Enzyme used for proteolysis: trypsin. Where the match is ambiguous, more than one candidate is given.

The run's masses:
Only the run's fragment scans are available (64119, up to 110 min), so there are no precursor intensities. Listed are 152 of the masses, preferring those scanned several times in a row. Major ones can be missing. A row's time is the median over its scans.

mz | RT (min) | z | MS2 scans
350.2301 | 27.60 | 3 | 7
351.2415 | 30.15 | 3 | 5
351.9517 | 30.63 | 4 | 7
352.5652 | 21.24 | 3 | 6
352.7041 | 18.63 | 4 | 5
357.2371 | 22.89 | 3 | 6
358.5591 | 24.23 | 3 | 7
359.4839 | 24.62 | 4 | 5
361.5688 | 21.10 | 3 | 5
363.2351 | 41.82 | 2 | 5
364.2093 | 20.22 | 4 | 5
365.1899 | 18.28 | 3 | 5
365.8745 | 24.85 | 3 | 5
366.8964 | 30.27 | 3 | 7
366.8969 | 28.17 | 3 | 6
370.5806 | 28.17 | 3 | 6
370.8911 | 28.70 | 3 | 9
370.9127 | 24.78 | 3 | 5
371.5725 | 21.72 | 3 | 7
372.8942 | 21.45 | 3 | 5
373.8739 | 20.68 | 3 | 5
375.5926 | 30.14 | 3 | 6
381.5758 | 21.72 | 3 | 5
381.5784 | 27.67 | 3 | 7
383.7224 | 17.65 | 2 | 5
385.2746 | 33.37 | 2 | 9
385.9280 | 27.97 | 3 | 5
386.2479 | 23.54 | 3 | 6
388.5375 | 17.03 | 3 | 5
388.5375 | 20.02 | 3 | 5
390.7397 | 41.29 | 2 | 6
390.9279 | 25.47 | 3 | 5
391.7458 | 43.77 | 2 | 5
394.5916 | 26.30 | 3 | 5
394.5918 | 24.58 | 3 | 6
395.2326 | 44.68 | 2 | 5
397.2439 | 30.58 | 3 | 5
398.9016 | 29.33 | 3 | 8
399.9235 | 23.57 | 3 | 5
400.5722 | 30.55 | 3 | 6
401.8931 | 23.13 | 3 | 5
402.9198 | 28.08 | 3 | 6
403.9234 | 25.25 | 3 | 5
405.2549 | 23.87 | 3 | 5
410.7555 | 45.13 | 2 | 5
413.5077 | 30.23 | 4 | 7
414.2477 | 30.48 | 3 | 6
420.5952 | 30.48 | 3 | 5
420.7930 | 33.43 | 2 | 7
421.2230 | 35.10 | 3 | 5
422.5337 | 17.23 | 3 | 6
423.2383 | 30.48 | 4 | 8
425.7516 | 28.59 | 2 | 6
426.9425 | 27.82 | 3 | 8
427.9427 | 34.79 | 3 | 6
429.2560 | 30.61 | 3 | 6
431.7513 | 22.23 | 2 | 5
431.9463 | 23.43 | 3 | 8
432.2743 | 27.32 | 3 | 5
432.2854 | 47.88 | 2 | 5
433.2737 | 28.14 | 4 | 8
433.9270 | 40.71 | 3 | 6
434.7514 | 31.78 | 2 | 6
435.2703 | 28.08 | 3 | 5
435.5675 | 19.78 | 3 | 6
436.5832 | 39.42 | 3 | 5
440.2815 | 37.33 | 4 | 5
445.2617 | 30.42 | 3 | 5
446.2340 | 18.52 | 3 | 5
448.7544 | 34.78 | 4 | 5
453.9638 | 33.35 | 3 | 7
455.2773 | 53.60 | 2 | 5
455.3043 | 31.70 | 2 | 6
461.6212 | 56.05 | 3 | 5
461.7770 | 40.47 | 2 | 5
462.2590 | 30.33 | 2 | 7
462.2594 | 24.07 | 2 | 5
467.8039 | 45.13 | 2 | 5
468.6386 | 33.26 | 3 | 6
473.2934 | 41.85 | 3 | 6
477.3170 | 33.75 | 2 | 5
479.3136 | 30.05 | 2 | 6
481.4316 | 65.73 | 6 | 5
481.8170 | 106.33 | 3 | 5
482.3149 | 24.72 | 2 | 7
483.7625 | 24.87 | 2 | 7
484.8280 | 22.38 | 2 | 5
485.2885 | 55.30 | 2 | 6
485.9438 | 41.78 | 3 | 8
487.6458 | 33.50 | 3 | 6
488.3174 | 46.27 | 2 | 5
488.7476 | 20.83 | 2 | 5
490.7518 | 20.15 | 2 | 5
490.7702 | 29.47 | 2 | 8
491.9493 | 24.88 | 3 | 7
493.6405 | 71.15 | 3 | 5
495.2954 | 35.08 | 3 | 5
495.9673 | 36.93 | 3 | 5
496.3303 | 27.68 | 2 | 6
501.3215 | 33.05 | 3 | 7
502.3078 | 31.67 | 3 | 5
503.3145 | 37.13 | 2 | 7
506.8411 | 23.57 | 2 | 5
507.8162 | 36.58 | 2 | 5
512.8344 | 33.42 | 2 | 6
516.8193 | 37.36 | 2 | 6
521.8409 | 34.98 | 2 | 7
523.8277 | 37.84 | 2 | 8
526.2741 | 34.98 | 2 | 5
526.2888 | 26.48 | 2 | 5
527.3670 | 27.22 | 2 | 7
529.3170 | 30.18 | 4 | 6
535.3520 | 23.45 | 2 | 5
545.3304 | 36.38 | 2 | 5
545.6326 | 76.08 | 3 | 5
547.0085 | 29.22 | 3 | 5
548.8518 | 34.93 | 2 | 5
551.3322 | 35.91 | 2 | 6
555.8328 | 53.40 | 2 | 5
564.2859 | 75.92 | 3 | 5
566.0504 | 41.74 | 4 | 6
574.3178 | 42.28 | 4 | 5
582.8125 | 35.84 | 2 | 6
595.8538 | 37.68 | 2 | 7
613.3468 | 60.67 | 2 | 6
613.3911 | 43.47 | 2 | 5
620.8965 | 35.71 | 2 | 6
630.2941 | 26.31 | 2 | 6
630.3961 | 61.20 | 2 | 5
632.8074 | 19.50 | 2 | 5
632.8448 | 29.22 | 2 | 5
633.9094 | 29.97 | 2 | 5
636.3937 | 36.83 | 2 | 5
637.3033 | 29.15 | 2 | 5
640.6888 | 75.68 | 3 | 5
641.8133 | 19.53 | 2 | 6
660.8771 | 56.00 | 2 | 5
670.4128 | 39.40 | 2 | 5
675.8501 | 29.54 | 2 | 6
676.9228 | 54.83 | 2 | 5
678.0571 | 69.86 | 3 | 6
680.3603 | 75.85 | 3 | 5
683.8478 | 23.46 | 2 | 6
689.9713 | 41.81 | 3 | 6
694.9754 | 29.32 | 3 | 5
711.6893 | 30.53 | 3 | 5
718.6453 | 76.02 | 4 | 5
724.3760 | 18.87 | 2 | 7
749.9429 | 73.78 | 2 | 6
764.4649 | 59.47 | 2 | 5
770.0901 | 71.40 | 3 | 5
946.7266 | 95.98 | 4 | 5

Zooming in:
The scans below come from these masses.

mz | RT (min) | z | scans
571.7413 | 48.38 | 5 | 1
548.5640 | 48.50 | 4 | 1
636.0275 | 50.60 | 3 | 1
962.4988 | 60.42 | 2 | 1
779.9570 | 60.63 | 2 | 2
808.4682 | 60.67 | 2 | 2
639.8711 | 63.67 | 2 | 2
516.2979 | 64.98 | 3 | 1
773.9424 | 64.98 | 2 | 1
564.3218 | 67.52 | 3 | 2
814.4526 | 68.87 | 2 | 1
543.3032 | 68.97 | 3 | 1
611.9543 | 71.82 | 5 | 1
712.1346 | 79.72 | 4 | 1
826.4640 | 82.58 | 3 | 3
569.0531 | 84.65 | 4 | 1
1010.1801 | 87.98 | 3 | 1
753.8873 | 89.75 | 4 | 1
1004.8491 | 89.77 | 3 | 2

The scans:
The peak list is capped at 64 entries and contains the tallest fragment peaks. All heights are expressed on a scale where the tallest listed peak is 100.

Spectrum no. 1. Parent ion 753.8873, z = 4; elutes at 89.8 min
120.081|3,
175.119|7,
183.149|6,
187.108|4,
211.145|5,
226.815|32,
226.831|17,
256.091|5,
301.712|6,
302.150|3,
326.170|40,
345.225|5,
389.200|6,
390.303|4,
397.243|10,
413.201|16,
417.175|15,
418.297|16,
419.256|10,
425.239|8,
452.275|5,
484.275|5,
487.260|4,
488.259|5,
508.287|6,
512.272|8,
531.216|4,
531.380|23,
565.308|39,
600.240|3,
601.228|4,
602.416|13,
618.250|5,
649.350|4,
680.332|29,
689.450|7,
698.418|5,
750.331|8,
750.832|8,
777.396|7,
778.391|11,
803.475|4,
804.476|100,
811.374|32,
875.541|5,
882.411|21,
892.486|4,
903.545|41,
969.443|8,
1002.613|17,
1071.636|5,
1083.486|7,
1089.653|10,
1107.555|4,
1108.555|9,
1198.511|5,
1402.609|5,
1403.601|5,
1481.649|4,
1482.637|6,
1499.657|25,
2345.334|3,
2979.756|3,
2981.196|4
Peptide candidates:
* (+304.21)-ILASDVVSPLDVPGFDNSAMDGYAVR (confident, 99%)
Assigned peaks:
ion	m/z
immonium F	120.081
y1	175.119
PL-CO internal	183.149
VS internal	187.108
PL internal	211.145
PGF internal	302.150
PLD internal	326.170
y3	345.225
a1	390.303
VSPL internal	397.243
SPLD internal	413.201
PGFD internal	417.175
b1	418.297
PLDV internal	425.239
y4	508.287
PGFDN internal	531.216
b2	531.380
y5	565.308
b3	602.416
PGFDNS internal	618.250
y6	680.332
b4	689.450
y14++	750.331
y14++ 13C	750.832
b5	804.476
y7	811.374
y8	882.411
b6	903.545
y9	969.443
b7	1002.613
b8-H2O	1071.636
y10	1083.486
b8	1089.653
y11	1198.511
y13	1402.609
y13 13C	1403.601
y14-H2O	1481.649
y14-NH3	1482.637
y14	1499.657

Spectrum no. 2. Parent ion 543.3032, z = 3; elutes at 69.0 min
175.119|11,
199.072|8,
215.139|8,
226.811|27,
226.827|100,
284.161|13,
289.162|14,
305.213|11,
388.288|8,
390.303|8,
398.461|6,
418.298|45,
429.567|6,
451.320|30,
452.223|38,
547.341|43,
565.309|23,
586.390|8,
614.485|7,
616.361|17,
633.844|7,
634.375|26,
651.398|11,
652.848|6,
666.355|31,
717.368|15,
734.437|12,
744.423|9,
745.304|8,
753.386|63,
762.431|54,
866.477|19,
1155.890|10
Peptide candidates:
* (+304.21)-LESQISTLYGGR (confident, 99%)
Assigned peaks:
ion	m/z
y1	175.119
TL internal	215.139
y3	289.162
whole tag	305.213
a1	390.303
b1	418.298
y4	452.223
b2	547.341
y5	565.309
b3-H2O	616.361
b3	634.375
y6	666.355
a4	734.437
b4-H2O	744.423
y7	753.386
b4	762.431
y8	866.477

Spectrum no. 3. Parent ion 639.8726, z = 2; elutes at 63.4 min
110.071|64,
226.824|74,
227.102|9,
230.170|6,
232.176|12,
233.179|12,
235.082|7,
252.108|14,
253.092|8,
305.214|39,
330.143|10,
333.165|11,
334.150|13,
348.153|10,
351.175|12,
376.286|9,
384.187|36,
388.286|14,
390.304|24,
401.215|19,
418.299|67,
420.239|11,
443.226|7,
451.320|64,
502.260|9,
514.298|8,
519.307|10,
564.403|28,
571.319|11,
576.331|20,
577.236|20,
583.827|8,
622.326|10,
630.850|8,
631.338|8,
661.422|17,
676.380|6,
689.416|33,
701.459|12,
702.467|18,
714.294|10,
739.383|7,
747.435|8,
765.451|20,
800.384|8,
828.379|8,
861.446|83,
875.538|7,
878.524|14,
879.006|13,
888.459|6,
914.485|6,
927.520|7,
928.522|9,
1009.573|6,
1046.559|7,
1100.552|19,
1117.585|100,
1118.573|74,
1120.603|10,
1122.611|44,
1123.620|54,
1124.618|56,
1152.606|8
Peptide candidates:
* (+304.21)-LPYSIPER (fairly confident, 85%)
Assigned peaks:
ion	m/z
whole tag	305.214
PYS-H2O internal	330.143
PYS internal	348.153
y3-NH3	384.187
a1	390.304
y3	401.215
b1	418.299
y4	514.298
b4-H2O	747.435
b4	765.451
y7	861.446
b5	878.524

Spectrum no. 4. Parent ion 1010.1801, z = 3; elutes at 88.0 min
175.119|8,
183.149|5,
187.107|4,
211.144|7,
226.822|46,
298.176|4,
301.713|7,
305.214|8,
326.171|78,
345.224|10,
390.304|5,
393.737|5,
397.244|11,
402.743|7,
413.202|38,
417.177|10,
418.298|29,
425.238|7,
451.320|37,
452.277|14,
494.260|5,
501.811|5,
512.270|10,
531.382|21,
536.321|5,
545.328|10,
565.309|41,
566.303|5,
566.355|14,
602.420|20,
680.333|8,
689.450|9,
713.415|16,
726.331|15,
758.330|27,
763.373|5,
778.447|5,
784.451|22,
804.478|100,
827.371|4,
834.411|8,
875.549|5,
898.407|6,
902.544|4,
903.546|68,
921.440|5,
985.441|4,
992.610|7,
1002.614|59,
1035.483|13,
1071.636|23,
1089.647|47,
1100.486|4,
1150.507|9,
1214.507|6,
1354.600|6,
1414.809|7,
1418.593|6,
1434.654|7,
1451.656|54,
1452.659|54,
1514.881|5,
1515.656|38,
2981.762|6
Against scan 1, the neutral mass is about 16.00 Da heavier. Recurring here: scan 1's b5, b6, b7, b8, y1, y3, y5 and y6. Moved by the same mass: scan 1's y7 to 827.371, y8 to 898.407, y9 to 985.441, y11 to 1214.507, y13 to 1418.593.
Peptide candidates:
* (+304.21)-ILASDVVSPLDVPGFDNSAM(+15.99)DGYAVR (confident, 99%)
Assigned peaks:
ion	m/z
y1	175.119
PL-CO internal	183.149
VS internal	187.107
PL internal	211.144
SPL internal	298.176
whole tag	305.214
PLD internal	326.171
y3	345.224
a1	390.304
VSPL internal	397.244
SPLD internal	413.202
PGFD internal	417.177
b1	418.298
PLDV internal	425.238
b2	531.382
y5	565.309
b3	602.420
y6	680.333
b4	689.450
y14-CH4SO++	726.331
y14++	758.330
y7-CH4SO	763.373
b5	804.478
y7	827.371
y8-CH4SO	834.411
a6	875.549
y8	898.407
b6	903.546
y9-CH4SO	921.440
y9	985.441
b7	1002.614
y10-CH4SO	1035.483
b8-H2O	1071.636
b8	1089.647
y11-CH4SO	1150.507
y11	1214.507
y13-CH4SO	1354.600
b11	1414.809
y13	1418.593
y14-CH4SO	1451.656
y14-CH4SO 13C	1452.659
y14	1515.656

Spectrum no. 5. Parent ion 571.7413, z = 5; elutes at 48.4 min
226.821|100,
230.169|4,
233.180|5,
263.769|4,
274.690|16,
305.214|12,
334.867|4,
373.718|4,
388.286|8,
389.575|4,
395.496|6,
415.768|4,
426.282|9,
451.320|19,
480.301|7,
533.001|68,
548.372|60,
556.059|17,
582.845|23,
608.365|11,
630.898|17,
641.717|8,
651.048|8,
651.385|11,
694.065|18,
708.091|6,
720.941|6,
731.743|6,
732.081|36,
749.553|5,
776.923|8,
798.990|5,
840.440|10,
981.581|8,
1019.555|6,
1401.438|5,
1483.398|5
Peptide candidates:
* (+304.21)-K(+304.21)NPTDK(+304.21)PEQENIPK(+304.21) (confident, 99%)
Assigned peaks:
ion	m/z
y2++	274.690
whole tag	305.214
b2++	426.282
y1	451.320
b6+++	533.001
y2	548.372
b5++	582.845
b8+++	608.365
b9+++	651.048
b9+++ 13C	651.385
b10+++	694.065
b11+++	732.081
b6++	798.990

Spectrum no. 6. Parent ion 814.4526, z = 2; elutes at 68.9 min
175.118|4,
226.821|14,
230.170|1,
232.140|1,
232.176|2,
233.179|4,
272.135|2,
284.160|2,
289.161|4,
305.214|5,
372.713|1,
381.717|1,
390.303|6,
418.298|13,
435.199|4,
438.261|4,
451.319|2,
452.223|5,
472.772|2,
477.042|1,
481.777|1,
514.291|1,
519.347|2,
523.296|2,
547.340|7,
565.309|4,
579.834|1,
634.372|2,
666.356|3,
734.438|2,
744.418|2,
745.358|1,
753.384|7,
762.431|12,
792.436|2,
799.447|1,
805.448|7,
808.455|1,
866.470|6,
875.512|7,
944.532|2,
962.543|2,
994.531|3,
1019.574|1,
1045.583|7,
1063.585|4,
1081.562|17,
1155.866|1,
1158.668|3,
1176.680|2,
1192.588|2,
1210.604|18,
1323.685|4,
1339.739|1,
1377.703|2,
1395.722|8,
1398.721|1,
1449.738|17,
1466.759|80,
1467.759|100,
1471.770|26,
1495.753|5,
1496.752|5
The same neutral mass as scan 2, in a different charge state and at about the same time. Shared peaks include that scan's b4, y1, y3, y4, y5, y6, y7 and y8.
Peptide candidates:
* (+304.21)-LESQISTLYGGR (confident, 99%)
Assigned peaks:
ion	m/z
y1	175.118
y2	232.140
y3-NH3	272.135
y3	289.161
whole tag	305.214
a1	390.303
b1	418.298
y4-NH3	435.199
y4	452.223
a2	519.347
b2	547.340
y5	565.309
b3	634.372
y6	666.356
a4	734.438
b4-H2O	744.418
y7	753.384
b4	762.431
prec-H2O++	805.448
y8	866.470
b5	875.512
b6-H2O	944.532
b6	962.543
y9	994.531
b7-H2O	1045.583
b7	1063.585
y10	1081.562
b8-H2O	1158.668
b8	1176.680
y11-H2O	1192.588
y11	1210.604
b9	1339.739

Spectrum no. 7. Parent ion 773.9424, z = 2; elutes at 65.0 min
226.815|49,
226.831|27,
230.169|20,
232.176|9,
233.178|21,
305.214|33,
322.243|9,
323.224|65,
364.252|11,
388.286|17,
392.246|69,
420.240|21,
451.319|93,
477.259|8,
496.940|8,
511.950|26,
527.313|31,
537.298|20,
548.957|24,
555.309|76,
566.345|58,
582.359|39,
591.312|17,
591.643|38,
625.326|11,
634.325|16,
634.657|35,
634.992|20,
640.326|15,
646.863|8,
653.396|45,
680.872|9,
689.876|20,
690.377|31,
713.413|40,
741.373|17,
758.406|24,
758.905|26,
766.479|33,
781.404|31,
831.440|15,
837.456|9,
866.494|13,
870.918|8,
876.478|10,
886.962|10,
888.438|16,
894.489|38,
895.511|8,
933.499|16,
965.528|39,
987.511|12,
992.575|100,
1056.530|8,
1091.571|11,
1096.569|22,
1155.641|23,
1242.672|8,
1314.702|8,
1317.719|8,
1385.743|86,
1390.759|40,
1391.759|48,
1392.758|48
Peptide candidates:
* (+304.21)-SYPELAMK(+304.21) (confident, 99%)
Assigned peaks:
ion	m/z
whole tag	305.214
a1	364.252
b1	392.246
y1	451.319
a2	527.313
b2-H2O	537.298
b2	555.309
y2	582.359
y3	653.396
y4	766.479
b4	781.404
a5	866.494
b5-H2O	876.478
b5	894.489
b6	965.528
y6	992.575
b7	1096.569
y7	1155.641

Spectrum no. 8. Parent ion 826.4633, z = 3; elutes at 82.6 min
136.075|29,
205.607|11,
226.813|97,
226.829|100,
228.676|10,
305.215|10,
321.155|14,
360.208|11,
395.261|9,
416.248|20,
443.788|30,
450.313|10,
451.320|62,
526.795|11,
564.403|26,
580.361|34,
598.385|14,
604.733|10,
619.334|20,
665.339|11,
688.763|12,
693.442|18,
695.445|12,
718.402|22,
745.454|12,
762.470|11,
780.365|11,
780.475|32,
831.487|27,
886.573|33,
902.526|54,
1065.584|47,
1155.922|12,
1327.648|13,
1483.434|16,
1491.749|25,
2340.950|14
Peptide candidates:
* (+304.21)-GEQVLAYPGTTLYSLEK(+304.21) (confident, 99%)
Assigned peaks:
ion	m/z
immonium Y	136.075
whole tag	305.215
y1	451.320
y2	580.361
b3	619.334
y3	693.442
b4	718.402
y4-H2O	762.470
y4	780.475
b5	831.487
b6	902.526
b7	1065.584

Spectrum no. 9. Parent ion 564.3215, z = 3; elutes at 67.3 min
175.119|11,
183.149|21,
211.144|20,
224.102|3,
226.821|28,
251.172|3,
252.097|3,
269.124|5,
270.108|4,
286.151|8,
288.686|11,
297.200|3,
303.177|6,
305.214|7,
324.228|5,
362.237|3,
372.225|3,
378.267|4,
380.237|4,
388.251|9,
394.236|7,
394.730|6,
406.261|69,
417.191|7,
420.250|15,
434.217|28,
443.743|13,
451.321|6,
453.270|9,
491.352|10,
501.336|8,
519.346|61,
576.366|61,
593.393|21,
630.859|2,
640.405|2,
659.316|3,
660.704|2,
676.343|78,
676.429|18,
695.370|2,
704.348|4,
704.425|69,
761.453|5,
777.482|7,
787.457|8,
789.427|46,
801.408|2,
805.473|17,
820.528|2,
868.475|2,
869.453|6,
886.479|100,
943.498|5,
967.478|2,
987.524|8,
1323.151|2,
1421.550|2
Peptide candidates:
* (+304.21)-TIGQTPLIEMQR (confident, 99%)
Assigned peaks:
ion	m/z
y1	175.119
PL-CO internal	183.149
PL internal	211.144
y2-NH3	286.151
y2	303.177
whole tag	305.214
PLI internal	324.228
a1	378.267
b1	406.261
y3-NH3	417.191
y3	434.217
y7++	443.743
PLIE internal	453.270
a2	491.352
b2-H2O	501.336
b2	519.346
b3	576.366
y5-NH3	659.316
y5	676.343
a4	676.429
b4	704.425
a5	777.482
b5-H2O	787.457
y6	789.427
b5	805.473
y7-H2O	868.475
y7-NH3	869.453
y7	886.479
y8	987.524

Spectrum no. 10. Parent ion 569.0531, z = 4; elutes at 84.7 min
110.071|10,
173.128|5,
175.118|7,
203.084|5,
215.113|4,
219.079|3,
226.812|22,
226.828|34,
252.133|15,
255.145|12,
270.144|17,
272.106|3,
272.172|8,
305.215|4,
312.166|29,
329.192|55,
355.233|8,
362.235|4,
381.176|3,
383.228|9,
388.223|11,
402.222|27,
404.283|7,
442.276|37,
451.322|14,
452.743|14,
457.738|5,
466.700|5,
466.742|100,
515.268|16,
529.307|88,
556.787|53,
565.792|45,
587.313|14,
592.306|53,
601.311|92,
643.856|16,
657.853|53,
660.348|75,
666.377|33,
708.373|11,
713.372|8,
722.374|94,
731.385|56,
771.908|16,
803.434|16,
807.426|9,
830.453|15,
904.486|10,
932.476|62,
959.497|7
Peptide candidates:
* (+304.21)-VFDHEPTALEVAMSIGPR (confident, 99%)
Assigned peaks:
ion	m/z
immonium H	110.071
y1	175.118
AM internal	203.084
MS internal	219.079
PTA-H2O internal	252.133
y2-NH3	255.145
PTA internal	270.144
y2	272.172
whole tag	305.215
y3-NH3	312.166
y3	329.192
PTAL internal	383.228
b4++	402.222
b1	404.283
y4	442.276
b5-H2O++	457.738
b5++	466.742
b6++	515.268
y5	529.307
b7-H2O++	556.787
b7++	565.792
b8-H2O++	592.306
b8++	601.311
b9++	657.853
y6	660.348
b3	666.377
y7-H2O	713.372
b10++	722.374
y7	731.385
b11++	771.908
b4	803.434
b12++	807.426
y8	830.453
a5	904.486
b5	932.476
y9	959.497

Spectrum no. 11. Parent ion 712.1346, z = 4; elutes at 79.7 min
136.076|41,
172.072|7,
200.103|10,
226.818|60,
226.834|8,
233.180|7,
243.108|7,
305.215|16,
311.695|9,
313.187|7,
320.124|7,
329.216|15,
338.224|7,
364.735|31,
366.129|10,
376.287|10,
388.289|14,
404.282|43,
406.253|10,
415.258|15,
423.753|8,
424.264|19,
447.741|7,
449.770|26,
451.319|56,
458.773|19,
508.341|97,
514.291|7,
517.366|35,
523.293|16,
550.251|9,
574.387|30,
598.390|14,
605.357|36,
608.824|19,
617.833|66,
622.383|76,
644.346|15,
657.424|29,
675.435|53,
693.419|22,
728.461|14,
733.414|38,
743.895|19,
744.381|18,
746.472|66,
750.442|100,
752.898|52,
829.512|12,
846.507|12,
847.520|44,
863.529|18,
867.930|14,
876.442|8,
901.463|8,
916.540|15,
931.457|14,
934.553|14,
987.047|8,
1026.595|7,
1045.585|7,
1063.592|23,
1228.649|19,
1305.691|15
Peptide candidates:
* (+304.21)-VIGTATSENGAQAISDYLGANGK(+304.21) (confident, 99%)
Assigned peaks:
ion	m/z
immonium Y	136.076
NG internal	172.072
AQ internal	200.103
NGA internal	243.108
whole tag	305.215
y3++	311.695
QAI internal	313.187
SDY internal	366.129
a1	376.287
b1	404.282
y6-NH3++	423.753
y1	451.319
y2	508.341
b2	517.366
b3	574.387
y3-NH3	605.357
y3	622.383
b4-H2O	657.424
b4	675.435
y4	693.419
b5-H2O	728.461
y5-NH3	733.414
b5	746.472
y5	750.442
b6-H2O	829.512
y6-NH3	846.507
b6	847.520
y6	863.529
b7-H2O	916.540
b7	934.553
y7	1026.595
b8-H2O	1045.585
b8	1063.592
y9	1228.649
b11	1305.691

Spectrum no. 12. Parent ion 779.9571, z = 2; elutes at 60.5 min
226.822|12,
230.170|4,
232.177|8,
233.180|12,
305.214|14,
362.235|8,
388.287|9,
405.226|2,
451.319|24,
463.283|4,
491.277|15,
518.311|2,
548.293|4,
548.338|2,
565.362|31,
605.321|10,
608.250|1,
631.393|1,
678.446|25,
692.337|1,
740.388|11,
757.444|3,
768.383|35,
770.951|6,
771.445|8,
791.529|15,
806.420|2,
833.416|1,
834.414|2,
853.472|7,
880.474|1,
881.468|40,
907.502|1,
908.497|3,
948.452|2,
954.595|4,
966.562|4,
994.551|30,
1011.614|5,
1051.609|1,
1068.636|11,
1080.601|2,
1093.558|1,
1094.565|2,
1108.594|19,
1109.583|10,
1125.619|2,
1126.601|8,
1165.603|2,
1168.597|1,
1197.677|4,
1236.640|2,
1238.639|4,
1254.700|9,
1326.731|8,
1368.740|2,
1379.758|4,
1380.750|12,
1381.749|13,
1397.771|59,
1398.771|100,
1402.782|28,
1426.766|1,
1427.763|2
Peptide candidates:
* (+304.21)-GEGGYLLNK(+304.21) (confident, 99%)
Assigned peaks:
ion	m/z
whole tag	305.214
b1	362.235
y1	451.319
a2	463.283
b2	491.277
y2-NH3	548.338
y2	565.362
b4	605.321
y3	678.446
a5	740.388
b5	768.383
prec-H2O++	770.951
prec-NH3++	771.445
y4	791.529
a6	853.472
b6	881.468
y5	954.595
a7	966.562
b7	994.551
y6	1011.614
y7-NH3	1051.609
y7	1068.636
a8	1080.601
b8	1108.594
y8	1197.677

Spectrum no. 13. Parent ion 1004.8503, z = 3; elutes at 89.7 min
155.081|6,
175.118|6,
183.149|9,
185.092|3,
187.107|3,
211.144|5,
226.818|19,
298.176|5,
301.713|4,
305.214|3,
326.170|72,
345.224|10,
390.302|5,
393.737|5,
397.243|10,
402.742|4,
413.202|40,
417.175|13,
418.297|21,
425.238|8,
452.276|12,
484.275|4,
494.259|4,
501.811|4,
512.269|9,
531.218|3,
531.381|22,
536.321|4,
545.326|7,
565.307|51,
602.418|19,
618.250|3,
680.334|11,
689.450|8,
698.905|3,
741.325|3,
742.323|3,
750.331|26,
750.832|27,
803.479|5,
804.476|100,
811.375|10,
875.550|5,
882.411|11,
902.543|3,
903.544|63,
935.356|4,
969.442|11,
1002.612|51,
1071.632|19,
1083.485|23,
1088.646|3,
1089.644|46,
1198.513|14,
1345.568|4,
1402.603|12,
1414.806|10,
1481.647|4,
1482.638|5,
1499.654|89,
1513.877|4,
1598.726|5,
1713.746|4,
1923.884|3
Same neutral mass as scan 1, at another charge and at about the same time. The peaks in common include scan 1's y7, y8, y9, y10, y11, y13, y14 and y14++.
Peptide candidates:
* (+304.21)-ILASDVVSPLDVPGFDNSAMDGYAVR (confident, 99%)
Assigned peaks:
ion	m/z
PG internal	155.081
y1	175.118
PL-CO internal	183.149
SP internal	185.092
VS internal	187.107
PL internal	211.144
SPL internal	298.176
whole tag	305.214
PLD internal	326.170
y3	345.224
a1	390.302
VSPL internal	397.243
SPLD internal	413.202
PGFD internal	417.175
b1	418.297
PLDV internal	425.238
PGFDN internal	531.218
b2	531.381
y5	565.307
b3	602.418
PGFDNS internal	618.250
y6	680.334
b4	689.450
y14-H2O++	741.325
y14++	750.331
y14++ 13C	750.832
b5	804.476
y7	811.375
a6	875.550
y8	882.411
b6	903.544
y9	969.442
b7	1002.612
b8-H2O	1071.632
y10	1083.485
b8	1089.644
y11	1198.513
y12	1345.568
y13	1402.603
b11	1414.806
y14-H2O	1481.647
y14-NH3	1482.638
y14	1499.654
b12	1513.877
y15	1598.726
y16	1713.746
y18	1923.884

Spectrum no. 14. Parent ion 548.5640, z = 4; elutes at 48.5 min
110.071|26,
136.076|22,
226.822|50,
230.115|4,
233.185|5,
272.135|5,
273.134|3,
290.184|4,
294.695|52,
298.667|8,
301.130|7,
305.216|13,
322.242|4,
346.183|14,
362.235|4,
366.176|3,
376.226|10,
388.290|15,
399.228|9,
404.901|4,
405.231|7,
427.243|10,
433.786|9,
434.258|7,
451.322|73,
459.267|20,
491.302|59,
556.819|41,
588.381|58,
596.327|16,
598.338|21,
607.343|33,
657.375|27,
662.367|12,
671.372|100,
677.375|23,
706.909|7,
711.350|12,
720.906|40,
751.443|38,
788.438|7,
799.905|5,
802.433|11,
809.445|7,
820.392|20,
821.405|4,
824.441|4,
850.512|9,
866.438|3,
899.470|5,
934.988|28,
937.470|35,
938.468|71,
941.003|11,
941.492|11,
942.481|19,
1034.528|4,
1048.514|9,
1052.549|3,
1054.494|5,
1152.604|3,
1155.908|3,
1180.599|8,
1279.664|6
Peptide candidates:
* (+304.21)-EK(+304.21)DMTQVYHK(+304.21) (confident, 99%)
Assigned peaks:
ion	m/z
immonium H	110.071
immonium Y	136.076
TQ internal	230.115
YH-CO internal	273.134
y2++	294.695
YH internal	301.130
whole tag	305.216
y3++	376.226
b2++	433.786
b1	434.258
y1	451.322
b3++	491.302
b4++	556.819
y2	588.381
b5-H2O++	598.338
b5++	607.343
b6-H2O++	662.367
b6++	671.372
b7++	720.906
y3	751.443
b8++	802.433
y4	850.512

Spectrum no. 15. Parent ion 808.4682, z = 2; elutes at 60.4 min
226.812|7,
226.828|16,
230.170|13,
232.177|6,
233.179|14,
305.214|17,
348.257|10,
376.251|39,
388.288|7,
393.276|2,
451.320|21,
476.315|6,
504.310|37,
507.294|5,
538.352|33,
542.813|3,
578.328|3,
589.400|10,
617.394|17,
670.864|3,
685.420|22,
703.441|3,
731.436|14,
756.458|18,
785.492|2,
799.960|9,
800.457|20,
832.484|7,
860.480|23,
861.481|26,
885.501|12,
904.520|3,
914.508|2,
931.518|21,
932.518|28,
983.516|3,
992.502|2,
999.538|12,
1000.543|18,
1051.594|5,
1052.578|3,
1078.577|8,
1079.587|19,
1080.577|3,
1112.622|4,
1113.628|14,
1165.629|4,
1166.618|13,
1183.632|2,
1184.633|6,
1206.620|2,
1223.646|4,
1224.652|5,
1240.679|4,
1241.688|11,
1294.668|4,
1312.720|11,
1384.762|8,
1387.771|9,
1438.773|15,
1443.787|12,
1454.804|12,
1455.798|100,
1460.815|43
Peptide candidates:
* (+304.21)-AQLNEAFSK(+304.21) (confident, 99%)
Assigned peaks:
ion	m/z
whole tag	305.214
a1	348.257
b1	376.251
y1	451.320
a2	476.315
b2	504.310
y2	538.352
a3	589.400
b3	617.394
y3	685.420
a4	703.441
b4	731.436
y4	756.458
prec-NH3++	799.960
a5	832.484
b5	860.480
y5	885.501
b6	931.518
y6	999.538
b7	1078.577
y7	1112.622
y8	1240.679

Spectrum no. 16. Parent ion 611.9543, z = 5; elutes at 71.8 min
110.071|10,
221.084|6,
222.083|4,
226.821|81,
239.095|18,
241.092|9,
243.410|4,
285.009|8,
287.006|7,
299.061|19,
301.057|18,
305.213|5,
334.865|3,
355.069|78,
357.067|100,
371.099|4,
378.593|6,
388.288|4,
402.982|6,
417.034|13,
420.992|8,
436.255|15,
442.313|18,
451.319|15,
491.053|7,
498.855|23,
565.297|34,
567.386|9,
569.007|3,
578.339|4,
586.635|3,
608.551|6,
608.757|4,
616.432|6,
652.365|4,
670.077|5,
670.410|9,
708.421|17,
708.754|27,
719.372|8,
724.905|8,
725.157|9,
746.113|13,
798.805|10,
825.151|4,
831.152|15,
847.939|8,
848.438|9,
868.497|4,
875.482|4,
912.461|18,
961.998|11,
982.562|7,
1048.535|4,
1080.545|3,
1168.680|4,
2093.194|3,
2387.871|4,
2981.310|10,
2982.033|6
Peptide candidates:
* (+304.21)-MEPGTIDVIRYDEVHLK(+304.21)K(+304.21) (confident, 99%)
Assigned peaks:
ion	m/z
immonium H	110.071
whole tag	305.213
y4+++	378.593
b1	436.255
y2++	442.313
y1	451.319
y3++	498.855
b2	565.297
y4++	567.386
prec-NH3^5	608.551
prec-NH3^5 13C	608.757
y11+++	670.077
y11+++ 13C	670.410
y12+++	708.421
y12+++ 13C	708.754
b4	719.372
y13+++	746.113
y15+++	798.805
y16+++	831.152
b12++	847.939
b12++ 13C	848.438
b13++	912.461
b14++	961.998
b7	1048.535

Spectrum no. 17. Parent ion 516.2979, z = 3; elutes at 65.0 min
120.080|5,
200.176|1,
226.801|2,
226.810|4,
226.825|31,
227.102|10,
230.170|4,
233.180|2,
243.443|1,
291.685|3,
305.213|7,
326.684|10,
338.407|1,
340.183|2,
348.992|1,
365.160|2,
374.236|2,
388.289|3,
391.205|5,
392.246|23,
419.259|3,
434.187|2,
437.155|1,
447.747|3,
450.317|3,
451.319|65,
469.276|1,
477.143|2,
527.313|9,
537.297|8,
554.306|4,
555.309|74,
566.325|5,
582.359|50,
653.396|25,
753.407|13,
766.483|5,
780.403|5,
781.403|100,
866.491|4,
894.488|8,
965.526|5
Same neutral mass as scan 7, at another charge and at about the same time. Shared peaks include scan 7's b2, b4, b5, b6, y1, y2, y3 and y4.
Peptide candidates:
* (+304.21)-SYPELAMK(+304.21) (confident, 99%)
Assigned peaks:
ion	m/z
PE internal	227.102
y2++	291.685
whole tag	305.213
PEL internal	340.183
b1	392.246
y1	451.319
a2	527.313
b2-H2O	537.297
b2	555.309
y2	582.359
y3	653.396
a4	753.407
y4	766.483
b4	781.403
a5	866.491
b5	894.488
b6	965.526

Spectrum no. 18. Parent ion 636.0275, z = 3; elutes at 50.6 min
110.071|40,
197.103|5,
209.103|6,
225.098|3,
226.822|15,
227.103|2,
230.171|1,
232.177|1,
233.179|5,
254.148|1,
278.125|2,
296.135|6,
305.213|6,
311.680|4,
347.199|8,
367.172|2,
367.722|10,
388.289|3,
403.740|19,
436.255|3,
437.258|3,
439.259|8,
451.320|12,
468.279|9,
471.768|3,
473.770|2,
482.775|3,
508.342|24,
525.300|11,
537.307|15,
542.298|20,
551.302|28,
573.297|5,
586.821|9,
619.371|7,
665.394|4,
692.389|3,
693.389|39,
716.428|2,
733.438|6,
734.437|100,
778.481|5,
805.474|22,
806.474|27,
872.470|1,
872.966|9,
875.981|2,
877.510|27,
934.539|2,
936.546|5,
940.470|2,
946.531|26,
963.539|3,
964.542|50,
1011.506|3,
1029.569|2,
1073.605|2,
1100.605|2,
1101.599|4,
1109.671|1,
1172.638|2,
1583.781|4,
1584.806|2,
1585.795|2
Peptide candidates:
* (+304.21)-YGPALASHAPQ(+0.98)GK(+304.21) (fairly confident, 95%)
Assigned peaks:
ion	m/z
immonium H	110.071
SH-CO internal	197.103
HA internal	209.103
SH internal	225.098
PQ(+0.98) internal	227.103
ASH-H2O internal	278.125
ASH internal	296.135
whole tag	305.213
ASHA internal	367.172
y4++	367.722
y1	451.320
b1	468.279
y6++	471.768
y2	508.342
b2	525.300
b8-H2O++	542.298
b8++	551.302
b9++	586.821
y3-H2O	619.371
a4	665.394
b4	693.389
y4-H2O	716.428
y4	734.437
a5	778.481
y5	805.474
b5	806.474
b6	877.510
a7	936.546
b7-H2O	946.531
b7	964.542
y7	1029.569
a8	1073.605
y8	1100.605
b8	1101.599
b9	1172.638

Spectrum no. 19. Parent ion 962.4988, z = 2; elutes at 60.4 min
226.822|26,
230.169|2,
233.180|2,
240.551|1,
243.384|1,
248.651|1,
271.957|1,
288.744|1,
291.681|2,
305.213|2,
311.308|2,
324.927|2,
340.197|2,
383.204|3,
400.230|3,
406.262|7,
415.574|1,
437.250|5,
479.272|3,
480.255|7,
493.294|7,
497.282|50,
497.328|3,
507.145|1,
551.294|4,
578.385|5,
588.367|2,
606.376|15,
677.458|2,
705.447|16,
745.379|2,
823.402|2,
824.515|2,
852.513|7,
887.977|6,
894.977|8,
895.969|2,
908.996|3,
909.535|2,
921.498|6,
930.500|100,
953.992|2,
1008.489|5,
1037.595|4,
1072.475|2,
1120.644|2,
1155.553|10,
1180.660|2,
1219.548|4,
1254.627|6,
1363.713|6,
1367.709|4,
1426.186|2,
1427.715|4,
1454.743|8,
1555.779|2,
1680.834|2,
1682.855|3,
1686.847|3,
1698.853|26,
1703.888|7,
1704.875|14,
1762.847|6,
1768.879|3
Peptide candidates:
* (+304.21)-TSLVFGQM(+15.99)NEPPGAR (confident, 99%)
Assigned peaks:
ion	m/z
whole tag	305.213
y4-NH3	383.204
y4	400.230
b1	406.262
y5-NH3	480.255
b2	493.294
y5	497.282
a3	578.385
b3-H2O	588.367
b3	606.376
b4	705.447
y8-CH4SO	823.402
a5	824.515
b5	852.513
b6	909.535
prec-CH4SO++	930.500
prec-NH3++	953.992
y10-CH4SO	1008.489
b7	1037.595
y10	1072.475
y11-CH4SO	1155.553
y11	1219.548
y12-CH4SO	1254.627
b10-CH4SO	1363.713
y13-CH4SO	1367.709
b10	1427.715
y14-CH4SO	1454.743

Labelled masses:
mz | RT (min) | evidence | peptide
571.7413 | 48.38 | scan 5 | (+304.21)-K(+304.21)NPTDK(+304.21)PEQENIPK(+304.21)
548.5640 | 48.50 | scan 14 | (+304.21)-EK(+304.21)DMTQVYHK(+304.21)
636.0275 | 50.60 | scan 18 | (+304.21)-YGPALASHAPQ(+0.98)GK(+304.21)
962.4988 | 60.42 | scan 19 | (+304.21)-TSLVFGQM(+15.99)NEPPGAR
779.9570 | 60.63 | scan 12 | (+304.21)-GEGGYLLNK(+304.21)
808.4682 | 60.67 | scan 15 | (+304.21)-AQLNEAFSK(+304.21)
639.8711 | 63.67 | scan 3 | (+304.21)-LPYSIPER
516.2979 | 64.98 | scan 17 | (+304.21)-SYPELAMK(+304.21)
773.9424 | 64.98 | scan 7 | (+304.21)-SYPELAMK(+304.21)
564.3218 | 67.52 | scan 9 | (+304.21)-TIGQTPLIEMQR
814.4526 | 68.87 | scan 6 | (+304.21)-LESQISTLYGGR
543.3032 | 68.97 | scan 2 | (+304.21)-LESQISTLYGGR
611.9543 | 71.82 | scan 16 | (+304.21)-MEPGTIDVIRYDEVHLK(+304.21)K(+304.21)
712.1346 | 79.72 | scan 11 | (+304.21)-VIGTATSENGAQAISDYLGANGK(+304.21)
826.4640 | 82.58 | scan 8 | (+304.21)-GEQVLAYPGTTLYSLEK(+304.21)
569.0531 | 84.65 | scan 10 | (+304.21)-VFDHEPTALEVAMSIGPR
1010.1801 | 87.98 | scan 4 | (+304.21)-ILASDVVSPLDVPGFDNSAM(+15.99)DGYAVR
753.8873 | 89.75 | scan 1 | (+304.21)-ILASDVVSPLDVPGFDNSAMDGYAVR
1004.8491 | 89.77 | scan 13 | (+304.21)-ILASDVVSPLDVPGFDNSAMDGYAVR